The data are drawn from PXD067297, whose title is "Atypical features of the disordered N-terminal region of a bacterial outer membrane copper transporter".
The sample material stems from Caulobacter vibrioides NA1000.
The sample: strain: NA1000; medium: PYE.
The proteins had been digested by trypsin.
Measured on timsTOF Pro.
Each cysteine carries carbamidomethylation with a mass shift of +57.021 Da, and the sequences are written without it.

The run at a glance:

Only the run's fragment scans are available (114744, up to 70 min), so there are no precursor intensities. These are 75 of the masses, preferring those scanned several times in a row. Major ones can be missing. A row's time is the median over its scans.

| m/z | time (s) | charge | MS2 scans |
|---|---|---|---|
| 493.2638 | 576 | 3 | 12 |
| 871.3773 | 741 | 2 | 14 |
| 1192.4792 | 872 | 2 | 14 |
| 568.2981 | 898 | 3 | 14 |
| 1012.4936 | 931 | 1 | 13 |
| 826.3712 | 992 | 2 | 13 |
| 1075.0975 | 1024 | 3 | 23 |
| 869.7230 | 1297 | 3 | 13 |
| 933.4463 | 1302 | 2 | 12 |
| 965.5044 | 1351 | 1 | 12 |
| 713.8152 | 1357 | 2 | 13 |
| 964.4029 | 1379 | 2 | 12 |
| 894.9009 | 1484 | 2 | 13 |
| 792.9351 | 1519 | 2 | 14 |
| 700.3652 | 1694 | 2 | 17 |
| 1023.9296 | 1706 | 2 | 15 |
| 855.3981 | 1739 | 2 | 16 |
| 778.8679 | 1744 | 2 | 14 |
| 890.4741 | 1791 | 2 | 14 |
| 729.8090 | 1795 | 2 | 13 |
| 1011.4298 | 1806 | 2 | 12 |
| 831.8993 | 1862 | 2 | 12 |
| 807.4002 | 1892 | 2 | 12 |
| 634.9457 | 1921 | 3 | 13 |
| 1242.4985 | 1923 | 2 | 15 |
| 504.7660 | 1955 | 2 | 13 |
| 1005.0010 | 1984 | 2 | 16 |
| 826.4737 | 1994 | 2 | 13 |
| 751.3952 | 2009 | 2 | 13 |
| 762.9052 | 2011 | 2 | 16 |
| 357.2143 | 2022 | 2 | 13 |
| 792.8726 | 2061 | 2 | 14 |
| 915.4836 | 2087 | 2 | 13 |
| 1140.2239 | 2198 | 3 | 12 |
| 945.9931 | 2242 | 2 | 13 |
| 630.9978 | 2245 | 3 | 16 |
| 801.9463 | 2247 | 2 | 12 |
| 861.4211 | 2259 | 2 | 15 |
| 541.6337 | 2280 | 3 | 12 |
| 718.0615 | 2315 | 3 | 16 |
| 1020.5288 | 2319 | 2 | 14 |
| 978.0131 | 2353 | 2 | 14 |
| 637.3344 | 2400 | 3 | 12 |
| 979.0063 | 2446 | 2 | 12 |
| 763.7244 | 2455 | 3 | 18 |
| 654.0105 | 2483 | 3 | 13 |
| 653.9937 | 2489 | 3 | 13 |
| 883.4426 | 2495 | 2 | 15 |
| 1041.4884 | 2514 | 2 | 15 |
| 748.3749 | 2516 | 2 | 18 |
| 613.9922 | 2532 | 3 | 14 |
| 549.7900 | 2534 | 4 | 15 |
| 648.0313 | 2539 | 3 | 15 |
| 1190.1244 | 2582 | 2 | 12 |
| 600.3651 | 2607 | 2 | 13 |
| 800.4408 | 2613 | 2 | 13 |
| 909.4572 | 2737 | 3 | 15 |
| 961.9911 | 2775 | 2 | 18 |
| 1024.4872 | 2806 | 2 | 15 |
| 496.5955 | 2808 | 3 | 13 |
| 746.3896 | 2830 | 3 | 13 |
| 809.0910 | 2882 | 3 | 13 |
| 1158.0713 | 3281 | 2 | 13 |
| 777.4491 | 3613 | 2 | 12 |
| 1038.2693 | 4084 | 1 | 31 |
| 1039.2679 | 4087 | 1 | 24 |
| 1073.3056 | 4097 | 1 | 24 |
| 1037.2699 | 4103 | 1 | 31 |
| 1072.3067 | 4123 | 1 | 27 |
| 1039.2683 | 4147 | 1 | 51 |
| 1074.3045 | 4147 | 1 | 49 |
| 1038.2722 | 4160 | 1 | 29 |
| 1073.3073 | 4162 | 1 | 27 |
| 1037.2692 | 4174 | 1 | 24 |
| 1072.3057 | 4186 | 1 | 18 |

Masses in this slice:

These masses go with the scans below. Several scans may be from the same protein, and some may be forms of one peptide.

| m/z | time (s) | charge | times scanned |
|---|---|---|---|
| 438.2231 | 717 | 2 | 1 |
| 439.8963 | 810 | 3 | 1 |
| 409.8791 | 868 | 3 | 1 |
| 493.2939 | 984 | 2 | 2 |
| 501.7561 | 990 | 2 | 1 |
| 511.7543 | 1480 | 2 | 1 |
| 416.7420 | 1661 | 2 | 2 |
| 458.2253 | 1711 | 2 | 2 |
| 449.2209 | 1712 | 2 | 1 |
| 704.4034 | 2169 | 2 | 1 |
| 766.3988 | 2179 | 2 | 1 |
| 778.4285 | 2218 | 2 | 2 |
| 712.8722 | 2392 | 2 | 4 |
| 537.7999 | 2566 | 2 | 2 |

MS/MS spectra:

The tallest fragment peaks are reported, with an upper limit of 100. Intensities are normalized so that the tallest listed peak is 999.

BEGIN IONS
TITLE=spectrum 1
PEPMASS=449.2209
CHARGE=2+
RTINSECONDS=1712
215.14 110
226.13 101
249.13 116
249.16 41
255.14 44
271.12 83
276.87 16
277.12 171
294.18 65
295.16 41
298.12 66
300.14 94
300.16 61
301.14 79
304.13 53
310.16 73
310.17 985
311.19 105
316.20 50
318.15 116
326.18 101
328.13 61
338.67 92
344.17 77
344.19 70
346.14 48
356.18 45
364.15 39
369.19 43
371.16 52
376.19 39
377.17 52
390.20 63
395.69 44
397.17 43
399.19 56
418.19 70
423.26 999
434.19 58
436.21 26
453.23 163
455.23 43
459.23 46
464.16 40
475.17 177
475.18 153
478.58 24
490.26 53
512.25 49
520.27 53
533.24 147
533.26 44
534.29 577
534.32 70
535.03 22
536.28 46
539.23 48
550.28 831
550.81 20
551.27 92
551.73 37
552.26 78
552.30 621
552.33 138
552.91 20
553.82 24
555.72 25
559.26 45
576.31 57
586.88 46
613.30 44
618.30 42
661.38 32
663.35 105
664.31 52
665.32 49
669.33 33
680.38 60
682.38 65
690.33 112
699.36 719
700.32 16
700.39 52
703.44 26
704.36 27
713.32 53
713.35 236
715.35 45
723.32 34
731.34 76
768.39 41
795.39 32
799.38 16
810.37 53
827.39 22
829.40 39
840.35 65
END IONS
Top candidate: ES[Dehydrated]FELYK [0.70] or E[Dehydrated]SFELYK [0.20]
Protein: Heme A synthase (ctaA, B8H551)
Fragment ions for the first candidate: int(FE) = 277.12, y2 = 310.17, a3 = 318.15, b3-H2O = 328.13, b3 = 346.14, y6-NH3++ = 376.19, int(FEL) = 390.20, y3 = 423.26, b4 = 475.18, y4-H2O = 534.29, y4 = 552.30, y5 = 699.36, y6 = 768.39

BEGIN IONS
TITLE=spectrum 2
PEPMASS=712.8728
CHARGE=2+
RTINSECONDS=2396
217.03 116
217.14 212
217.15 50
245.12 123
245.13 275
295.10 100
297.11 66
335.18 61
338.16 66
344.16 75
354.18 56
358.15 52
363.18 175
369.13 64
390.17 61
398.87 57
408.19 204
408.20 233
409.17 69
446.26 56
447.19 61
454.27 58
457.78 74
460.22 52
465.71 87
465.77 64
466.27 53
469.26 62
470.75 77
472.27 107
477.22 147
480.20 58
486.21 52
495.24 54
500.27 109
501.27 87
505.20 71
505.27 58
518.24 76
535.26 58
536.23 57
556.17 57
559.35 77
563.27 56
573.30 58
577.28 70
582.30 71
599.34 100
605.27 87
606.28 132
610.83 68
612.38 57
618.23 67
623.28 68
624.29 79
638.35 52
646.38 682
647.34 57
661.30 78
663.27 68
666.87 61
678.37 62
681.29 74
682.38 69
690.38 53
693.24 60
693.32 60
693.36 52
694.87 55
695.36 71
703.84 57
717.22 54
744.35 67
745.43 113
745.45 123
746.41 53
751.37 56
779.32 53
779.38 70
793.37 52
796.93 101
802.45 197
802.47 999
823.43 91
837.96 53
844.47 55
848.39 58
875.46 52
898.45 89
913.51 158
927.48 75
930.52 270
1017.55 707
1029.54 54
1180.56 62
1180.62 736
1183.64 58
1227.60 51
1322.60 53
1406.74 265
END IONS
Top candidate: MLYSQGVSLDALK [0.99]
Protein: Uronate isomerase (uxaC, B8H5V4)
Fragment ions: a2 = 217.14, b2 = 245.13, b3 = 408.20, y4 = 446.26, y9++ = 465.77, b4-H2O = 477.22, b4 = 495.24, y10-H2O++ = 500.27, y5 = 559.35, y11-NH3++ = 582.30, b5-H2O = 605.27, b5 = 623.28, y12-H2O++ = 638.35, y6 = 646.38, y12++ = 647.34, b6-NH3 = 663.27, y7 = 745.45, b7 = 779.38, y8 = 802.47, b8-H2O = 848.39, y9-NH3 = 913.51, y9 = 930.52, y10 = 1017.55, y11 = 1180.62

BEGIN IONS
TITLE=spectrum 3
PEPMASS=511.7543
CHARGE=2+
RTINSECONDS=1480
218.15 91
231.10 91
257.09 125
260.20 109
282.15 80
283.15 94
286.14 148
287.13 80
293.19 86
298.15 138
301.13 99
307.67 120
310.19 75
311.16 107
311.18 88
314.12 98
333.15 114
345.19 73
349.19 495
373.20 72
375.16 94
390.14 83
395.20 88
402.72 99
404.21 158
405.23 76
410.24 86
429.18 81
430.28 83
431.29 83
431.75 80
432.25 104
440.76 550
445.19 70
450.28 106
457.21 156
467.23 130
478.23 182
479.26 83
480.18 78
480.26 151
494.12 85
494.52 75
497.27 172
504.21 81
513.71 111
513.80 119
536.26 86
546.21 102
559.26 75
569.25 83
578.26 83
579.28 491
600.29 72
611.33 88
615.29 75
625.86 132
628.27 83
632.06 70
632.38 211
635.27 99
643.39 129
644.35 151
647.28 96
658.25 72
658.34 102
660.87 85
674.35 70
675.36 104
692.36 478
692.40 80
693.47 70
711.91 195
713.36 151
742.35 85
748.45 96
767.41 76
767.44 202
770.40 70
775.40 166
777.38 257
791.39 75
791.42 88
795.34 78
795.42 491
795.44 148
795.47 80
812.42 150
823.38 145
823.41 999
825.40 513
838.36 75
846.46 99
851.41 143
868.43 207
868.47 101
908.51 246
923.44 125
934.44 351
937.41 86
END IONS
Top candidate: AQMLTEMAK [0.99]
Protein: Uronate isomerase (uxaC, B8H5V4)
Fragment ions: y2 = 218.15, b3-NH3 = 314.12, y3 = 349.19, y8-H2O++ = 467.23, y4 = 478.23, y5 = 579.28, y6-H2O = 674.35, y6 = 692.36, y7 = 823.41, y8-NH3 = 934.44

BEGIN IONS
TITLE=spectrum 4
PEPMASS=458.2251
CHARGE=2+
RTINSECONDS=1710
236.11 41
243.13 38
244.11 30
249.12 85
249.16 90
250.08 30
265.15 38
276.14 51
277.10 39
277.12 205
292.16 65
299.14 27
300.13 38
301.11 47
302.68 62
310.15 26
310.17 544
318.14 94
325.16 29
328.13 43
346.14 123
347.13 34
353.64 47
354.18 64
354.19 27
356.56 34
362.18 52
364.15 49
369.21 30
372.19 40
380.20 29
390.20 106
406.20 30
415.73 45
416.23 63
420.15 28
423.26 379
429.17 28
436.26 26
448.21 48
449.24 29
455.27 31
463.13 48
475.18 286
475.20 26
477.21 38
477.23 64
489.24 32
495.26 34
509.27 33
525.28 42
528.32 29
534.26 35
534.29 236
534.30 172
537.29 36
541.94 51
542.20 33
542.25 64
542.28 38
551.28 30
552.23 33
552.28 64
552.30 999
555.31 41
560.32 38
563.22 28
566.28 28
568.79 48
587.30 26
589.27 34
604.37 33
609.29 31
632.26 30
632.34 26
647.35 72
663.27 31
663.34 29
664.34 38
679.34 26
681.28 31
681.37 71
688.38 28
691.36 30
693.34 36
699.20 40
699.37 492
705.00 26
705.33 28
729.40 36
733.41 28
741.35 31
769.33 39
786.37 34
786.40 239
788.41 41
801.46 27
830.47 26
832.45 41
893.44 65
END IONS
Top candidate: ESFELYK [0.99]
Protein: Heme A synthase (ctaA, B8H551)
Fragment ions: int(EL) = 243.13, int(FE) = 277.12, y2 = 310.17, b3-H2O = 346.14, b3 = 364.15, int(FEL-H2O) = 372.19, int(FEL) = 390.20, int(ELY) = 406.20, y3 = 423.26, b4-H2O = 475.18, y4-H2O = 534.30, y4 = 552.30, y5-H2O = 681.37, y5 = 699.37, a6 = 741.35, b6 = 769.33, y6 = 786.40

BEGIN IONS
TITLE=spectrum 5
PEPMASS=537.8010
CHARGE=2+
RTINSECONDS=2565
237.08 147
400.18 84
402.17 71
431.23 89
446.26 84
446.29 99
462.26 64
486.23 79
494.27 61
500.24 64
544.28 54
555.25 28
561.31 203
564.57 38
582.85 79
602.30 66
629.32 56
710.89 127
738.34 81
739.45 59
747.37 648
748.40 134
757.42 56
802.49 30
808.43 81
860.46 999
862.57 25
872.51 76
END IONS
Top candidate: TLIWDAISR [0.98]
Protein: Secreted polysaccharide polymerase hfsI (hfsI, A0A0H3C622)
Fragment ions: y4 = 446.26, b5 = 629.32, y6 = 747.37, y7 = 860.46

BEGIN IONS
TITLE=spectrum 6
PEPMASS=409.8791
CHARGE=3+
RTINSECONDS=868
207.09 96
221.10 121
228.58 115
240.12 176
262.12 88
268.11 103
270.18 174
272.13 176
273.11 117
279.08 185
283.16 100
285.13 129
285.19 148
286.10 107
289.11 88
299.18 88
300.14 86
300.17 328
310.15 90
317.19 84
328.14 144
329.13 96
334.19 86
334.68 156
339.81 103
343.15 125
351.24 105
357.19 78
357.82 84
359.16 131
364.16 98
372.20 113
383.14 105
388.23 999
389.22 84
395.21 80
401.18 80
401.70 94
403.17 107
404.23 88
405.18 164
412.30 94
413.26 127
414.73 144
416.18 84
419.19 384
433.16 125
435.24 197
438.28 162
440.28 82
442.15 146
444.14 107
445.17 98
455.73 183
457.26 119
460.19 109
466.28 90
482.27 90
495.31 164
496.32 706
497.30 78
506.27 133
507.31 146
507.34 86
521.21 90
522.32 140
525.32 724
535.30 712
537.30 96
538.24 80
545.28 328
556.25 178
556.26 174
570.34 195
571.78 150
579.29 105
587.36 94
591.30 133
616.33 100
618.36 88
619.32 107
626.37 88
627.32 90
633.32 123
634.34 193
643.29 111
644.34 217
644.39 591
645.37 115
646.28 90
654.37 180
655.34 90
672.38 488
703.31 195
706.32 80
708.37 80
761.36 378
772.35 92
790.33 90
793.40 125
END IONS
Top candidate: ARPLSFHEDR [0.90]
Protein: Uronate isomerase (uxaC, B8H5V4)
Fragment ions: y2-H2O = 272.13, y2-NH3 = 273.11, y5-H2O++ = 343.15, y3-H2O = 401.18, y3 = 419.19, b4 = 438.28, b5-H2O = 507.31, b5 = 525.32, y4-H2O = 538.24, y4 = 556.25, a6 = 644.39, b6-H2O = 654.37, b6 = 672.38, y5 = 703.31, y6-H2O = 772.35

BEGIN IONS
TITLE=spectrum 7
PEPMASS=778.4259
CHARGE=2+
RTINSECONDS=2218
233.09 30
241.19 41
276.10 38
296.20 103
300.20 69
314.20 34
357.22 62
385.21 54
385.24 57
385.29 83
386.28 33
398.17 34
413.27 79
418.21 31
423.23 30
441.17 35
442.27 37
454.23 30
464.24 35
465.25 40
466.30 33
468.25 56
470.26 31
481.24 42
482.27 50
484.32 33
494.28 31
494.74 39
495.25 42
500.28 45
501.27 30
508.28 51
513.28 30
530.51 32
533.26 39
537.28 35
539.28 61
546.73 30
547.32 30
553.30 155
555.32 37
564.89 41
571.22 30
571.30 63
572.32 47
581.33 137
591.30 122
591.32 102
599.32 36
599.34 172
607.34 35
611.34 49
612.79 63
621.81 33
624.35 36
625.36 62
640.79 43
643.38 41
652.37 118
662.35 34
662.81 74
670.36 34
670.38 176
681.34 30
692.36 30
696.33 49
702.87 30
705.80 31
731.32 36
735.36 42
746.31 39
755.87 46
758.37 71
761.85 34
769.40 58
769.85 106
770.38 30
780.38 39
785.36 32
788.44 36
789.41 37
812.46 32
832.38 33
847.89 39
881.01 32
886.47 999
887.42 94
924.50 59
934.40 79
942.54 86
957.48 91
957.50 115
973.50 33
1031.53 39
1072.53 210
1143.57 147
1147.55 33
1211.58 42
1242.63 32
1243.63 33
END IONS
Top candidate: ITVVADAPPTPAEFK [0.99]
Protein: Uncharacterized protein (CCNA_00636, A0A0H3C692)
Fragment ions: b3-H2O = 296.20, b3 = 314.20, b4 = 413.27, y3 = 423.23, b5-H2O = 466.30, y9-H2O++ = 470.26, b5 = 484.32, b6-H2O = 581.33, y5 = 591.32, b6 = 599.34, y12++ = 621.81, b7-H2O = 652.37, y13-H2O++ = 662.35, b7 = 670.38, y6 = 692.36, p-H2O++ = 769.40, y7 = 789.41, y8 = 886.47, y9 = 957.50, y10 = 1072.53, y11 = 1143.57, y12 = 1242.63, y12 isotope = 1243.63

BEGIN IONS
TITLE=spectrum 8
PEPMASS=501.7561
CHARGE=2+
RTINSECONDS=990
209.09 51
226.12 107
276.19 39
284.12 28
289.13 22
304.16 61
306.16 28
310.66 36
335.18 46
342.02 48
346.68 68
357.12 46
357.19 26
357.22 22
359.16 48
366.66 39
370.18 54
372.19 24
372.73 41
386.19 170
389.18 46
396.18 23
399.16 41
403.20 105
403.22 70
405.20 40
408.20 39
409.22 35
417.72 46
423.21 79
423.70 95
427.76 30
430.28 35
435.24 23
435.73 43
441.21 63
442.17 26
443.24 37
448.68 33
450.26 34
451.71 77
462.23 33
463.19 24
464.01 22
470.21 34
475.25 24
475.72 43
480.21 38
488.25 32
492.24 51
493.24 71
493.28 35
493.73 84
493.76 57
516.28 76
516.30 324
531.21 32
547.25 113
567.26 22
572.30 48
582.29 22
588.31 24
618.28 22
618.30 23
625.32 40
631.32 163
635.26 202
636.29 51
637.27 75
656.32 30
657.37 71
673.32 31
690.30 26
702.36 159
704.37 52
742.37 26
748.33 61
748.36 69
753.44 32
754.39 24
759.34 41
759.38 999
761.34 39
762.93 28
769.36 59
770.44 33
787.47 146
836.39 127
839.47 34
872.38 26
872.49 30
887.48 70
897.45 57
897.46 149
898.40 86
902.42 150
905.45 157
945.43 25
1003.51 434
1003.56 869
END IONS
Top candidate: DKGADIPMR [0.99]
Protein: Uronate isomerase (uxaC, B8H5V4)
Fragment ions: b2-H2O = 226.12, b3-NH3 = 284.12, y2-NH3 = 289.13, y2 = 306.16, b4 = 372.19, y3-NH3 = 386.19, y3 = 403.22, y8-H2O++ = 435.24, y8-NH3++ = 435.73, p-NH3++ = 493.24, y4 = 516.30, b6-H2O = 582.29, y5 = 631.32, y6 = 702.36, y7 = 759.38, y8 = 887.48

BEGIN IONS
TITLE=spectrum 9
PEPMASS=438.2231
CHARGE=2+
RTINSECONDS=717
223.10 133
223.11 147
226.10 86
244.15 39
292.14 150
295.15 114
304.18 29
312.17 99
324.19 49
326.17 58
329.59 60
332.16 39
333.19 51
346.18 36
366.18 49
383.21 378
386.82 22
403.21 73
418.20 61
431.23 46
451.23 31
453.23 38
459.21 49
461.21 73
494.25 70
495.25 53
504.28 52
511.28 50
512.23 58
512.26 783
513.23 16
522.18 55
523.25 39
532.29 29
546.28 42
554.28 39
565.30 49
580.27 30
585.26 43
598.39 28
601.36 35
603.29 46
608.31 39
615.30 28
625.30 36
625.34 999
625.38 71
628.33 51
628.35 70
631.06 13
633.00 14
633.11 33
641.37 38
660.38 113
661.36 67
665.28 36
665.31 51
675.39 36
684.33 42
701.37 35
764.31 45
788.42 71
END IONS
Top candidate: SYLEAHR [0.99]
Protein: Uronate isomerase (uxaC, B8H5V4)
Fragment ions: a2 = 223.10, y2-NH3 = 295.15, y2 = 312.17, b3-H2O = 346.18, y3-NH3 = 366.18, y3 = 383.21, int(LEAH) = 451.23, y4-H2O = 494.25, y4 = 512.26, y5-NH3 = 608.31, y5 = 625.34, y6 = 788.42

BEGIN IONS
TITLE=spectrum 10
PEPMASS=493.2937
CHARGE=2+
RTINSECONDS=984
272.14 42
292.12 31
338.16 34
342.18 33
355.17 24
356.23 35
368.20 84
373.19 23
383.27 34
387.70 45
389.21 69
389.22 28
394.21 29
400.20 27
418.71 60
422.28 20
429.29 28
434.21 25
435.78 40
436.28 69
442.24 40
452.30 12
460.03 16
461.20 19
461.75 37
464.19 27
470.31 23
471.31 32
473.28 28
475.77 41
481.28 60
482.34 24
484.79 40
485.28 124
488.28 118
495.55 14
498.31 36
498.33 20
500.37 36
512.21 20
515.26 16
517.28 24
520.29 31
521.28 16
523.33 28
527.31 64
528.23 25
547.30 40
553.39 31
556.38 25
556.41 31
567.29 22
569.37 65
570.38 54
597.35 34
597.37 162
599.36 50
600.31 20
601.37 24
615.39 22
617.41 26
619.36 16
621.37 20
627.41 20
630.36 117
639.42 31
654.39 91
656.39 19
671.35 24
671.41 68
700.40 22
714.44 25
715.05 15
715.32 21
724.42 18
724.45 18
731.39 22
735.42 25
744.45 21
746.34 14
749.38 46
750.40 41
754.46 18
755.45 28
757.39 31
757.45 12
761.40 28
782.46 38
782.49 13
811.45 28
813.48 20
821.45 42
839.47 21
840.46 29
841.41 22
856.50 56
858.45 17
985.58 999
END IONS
Top candidate: DRLLVGQGK [0.99]
Protein: Heme A synthase (ctaA, B8H551)
Fragment ions: b2 = 272.14, b3-NH3 = 368.20, y4 = 389.21, y8++ = 435.78, b4-NH3 = 481.28, y5 = 488.28, b4 = 498.31, b5 = 597.37, y6 = 601.37, b6 = 654.39, y7 = 714.44, a7 = 754.46, b7 = 782.46, b8-H2O = 821.45, b8 = 839.47, p = 985.58

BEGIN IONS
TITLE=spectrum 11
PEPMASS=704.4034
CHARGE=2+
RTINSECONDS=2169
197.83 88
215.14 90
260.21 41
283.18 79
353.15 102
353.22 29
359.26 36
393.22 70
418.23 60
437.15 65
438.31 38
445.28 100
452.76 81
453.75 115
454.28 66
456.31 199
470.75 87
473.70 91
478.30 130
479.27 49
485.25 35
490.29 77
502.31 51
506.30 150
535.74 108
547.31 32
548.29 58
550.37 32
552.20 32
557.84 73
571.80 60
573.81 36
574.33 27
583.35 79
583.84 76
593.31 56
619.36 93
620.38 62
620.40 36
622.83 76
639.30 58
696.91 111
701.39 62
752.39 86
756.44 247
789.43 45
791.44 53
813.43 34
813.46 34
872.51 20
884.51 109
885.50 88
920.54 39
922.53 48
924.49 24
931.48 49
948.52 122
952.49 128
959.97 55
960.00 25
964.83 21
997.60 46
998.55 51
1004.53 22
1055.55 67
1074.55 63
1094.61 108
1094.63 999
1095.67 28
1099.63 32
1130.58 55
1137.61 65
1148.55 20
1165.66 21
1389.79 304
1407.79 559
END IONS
Top candidate: ELAPLAGHYPVLK [0.99]
Protein: Uronate isomerase (uxaC, B8H5V4)
Fragment ions: a2 = 215.14, int(APLA) = 353.22, y3 = 359.26, b4-H2O = 393.22, y4-H2O = 438.31, y4 = 456.31, b5-H2O = 506.30, y11++ = 583.35, y6 = 756.44, b8 = 789.43, y7 = 813.46, y8 = 884.51, a9 = 924.49, b9 = 952.49, y9 = 997.60, y10 = 1094.63, b11-H2O = 1130.58, y11 = 1165.66, p = 1407.79

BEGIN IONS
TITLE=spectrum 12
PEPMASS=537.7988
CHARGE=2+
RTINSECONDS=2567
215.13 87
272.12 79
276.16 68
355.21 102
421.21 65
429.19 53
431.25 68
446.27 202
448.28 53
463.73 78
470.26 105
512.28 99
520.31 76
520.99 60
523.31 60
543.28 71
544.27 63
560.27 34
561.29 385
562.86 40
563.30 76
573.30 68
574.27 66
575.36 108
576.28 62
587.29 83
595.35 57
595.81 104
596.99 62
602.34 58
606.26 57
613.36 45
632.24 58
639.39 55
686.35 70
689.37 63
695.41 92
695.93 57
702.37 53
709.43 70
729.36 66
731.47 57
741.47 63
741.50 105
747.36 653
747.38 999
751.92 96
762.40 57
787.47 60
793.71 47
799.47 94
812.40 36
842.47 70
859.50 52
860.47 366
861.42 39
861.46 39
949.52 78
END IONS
Same precursor as scan 5 and at about the same time. Shared peaks include that scan's y4, y6 and y7.
Top candidate: TLIWDAISR [0.98]
Protein: Secreted polysaccharide polymerase hfsI (hfsI, A0A0H3C622)
Fragment ions: y4 = 446.27, y5-H2O = 543.28, y5-NH3 = 544.27, y5 = 561.29, y6-H2O = 729.36, y6 = 747.38, y7-H2O = 842.47, y7 = 860.47

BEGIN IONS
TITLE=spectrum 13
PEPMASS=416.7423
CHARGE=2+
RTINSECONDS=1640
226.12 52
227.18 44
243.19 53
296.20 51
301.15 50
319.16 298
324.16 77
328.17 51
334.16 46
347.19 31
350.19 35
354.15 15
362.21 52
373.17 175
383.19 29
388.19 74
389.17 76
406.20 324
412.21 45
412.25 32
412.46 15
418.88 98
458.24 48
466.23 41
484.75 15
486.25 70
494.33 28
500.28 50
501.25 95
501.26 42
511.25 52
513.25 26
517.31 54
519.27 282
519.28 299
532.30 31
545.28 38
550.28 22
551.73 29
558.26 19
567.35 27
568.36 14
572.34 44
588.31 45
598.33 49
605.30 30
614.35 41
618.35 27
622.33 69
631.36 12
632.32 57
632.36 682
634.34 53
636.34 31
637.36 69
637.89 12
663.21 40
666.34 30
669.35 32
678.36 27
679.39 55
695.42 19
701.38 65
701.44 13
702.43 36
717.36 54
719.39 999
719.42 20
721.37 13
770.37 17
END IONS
Top candidate: LSILSGDK [0.99]
Protein: Uncharacterized protein (CCNA_00636, A0A0H3C692)
Fragment ions: b3-H2O = 296.20, y3-H2O = 301.15, y3 = 319.16, int(LSGD) = 373.17, y4-H2O = 388.19, y4 = 406.20, y5-H2O = 501.26, y5 = 519.27, y6-H2O = 614.35, y6 = 632.36, y7-H2O = 701.38, y7 = 719.39

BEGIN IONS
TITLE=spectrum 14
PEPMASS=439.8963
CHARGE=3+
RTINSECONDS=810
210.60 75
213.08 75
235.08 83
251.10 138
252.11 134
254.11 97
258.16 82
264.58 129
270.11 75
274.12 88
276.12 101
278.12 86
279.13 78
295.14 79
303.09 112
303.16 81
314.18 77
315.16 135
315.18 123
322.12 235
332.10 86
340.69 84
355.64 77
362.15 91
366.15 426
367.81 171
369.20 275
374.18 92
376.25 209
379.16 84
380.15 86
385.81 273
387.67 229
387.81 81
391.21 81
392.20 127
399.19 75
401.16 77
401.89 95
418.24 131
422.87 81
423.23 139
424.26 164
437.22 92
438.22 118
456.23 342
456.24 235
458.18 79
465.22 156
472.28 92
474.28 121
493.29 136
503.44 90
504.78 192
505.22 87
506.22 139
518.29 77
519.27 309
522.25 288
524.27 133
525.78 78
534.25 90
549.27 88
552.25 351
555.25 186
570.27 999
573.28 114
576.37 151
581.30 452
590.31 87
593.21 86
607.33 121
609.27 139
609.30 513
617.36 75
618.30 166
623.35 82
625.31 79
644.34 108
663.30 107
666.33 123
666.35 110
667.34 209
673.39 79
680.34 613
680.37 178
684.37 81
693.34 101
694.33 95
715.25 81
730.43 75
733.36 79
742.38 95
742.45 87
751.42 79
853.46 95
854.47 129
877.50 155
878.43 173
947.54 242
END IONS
Top candidate: NHNVGLLNSHGR [0.99]
Protein: Uronate isomerase (uxaC, B8H5V4)
Fragment ions: b2-NH3 = 235.08, b2 = 252.11, b3 = 366.15, y3 = 369.20, y4-H2O = 438.22, y4 = 456.23, b4 = 465.22, b5-NH3 = 505.22, y5 = 570.27, b6-NH3 = 618.30, y6-NH3 = 666.33, y8 = 853.46

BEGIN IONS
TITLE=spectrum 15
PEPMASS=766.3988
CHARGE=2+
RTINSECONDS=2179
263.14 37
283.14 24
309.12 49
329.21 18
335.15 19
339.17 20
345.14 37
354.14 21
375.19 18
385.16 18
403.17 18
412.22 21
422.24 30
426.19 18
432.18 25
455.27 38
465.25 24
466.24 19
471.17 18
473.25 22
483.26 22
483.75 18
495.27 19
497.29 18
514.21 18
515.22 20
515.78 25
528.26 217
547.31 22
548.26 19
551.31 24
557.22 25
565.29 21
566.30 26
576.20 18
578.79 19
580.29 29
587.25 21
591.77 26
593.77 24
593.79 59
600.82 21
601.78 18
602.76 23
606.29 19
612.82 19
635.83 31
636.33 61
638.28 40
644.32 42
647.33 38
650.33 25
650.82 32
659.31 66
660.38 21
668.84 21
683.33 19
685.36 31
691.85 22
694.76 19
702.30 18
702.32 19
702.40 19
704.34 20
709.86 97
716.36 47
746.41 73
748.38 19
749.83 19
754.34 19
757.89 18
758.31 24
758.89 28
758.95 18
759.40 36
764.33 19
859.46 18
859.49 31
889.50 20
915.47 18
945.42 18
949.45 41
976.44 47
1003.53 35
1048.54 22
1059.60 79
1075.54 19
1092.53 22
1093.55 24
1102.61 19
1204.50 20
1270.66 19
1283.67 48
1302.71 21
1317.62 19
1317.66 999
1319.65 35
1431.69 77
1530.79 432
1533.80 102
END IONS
Top candidate: TENGATVLVSLDGAGK [0.90]
Protein: Uncharacterized protein (CCNA_00636, A0A0H3C692)
Fragment ions: b3 = 345.14, b6-NH3 = 557.22, y7 = 647.33, y8 = 746.41, p-NH3++ = 757.89, y9 = 859.49, y11 = 1059.60

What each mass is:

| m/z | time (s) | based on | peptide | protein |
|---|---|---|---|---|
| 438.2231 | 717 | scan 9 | SYLEAHR | uxaC |
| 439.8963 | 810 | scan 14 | NHNVGLLNSHGR | uxaC |
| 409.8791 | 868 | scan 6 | ARPLSFHEDR | uxaC |
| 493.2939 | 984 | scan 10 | DRLLVGQGK | ctaA |
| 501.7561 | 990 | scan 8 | DKGADIPMR | uxaC |
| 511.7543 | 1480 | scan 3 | AQMLTEMAK | uxaC |
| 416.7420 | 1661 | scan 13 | LSILSGDK | Uncharacterized protein (A0A0H3C692) |
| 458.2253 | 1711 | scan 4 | ESFELYK | ctaA |
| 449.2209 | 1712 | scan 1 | ES[Dehydrated]FELYK (site uncertain) | ctaA |
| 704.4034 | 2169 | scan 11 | ELAPLAGHYPVLK | uxaC |
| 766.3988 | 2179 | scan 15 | TENGATVLVSLDGAGK | Uncharacterized protein (A0A0H3C692) |
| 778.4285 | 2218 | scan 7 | ITVVADAPPTPAEFK | Uncharacterized protein (A0A0H3C692) |
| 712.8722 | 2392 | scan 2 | MLYSQGVSLDALK | uxaC |
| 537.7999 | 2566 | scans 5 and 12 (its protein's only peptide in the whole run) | TLIWDAISR | hfsI (rests on one peptide) |

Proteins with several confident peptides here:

- Scans 1, 4 and 10: 2 peptides of Heme A synthase (ctaA, B8H551). These scans cover residues 63-69 and 281-289 of its 343 residues.
- Scans 2, 3, 6, 8, 9, 11 and 14: 7 peptides of Uronate isomerase (uxaC, B8H5V4). These scans cover residues 2-11, 70-82, 228-234, 287-295, 313-333 and 368-380 of its 487 residues.
- Scans 7, 13 and 15: 3 peptides of Uncharacterized protein (CCNA_00636, A0A0H3C692). These scans cover residues 68-83, 167-174 and 214-228 of its 283 residues.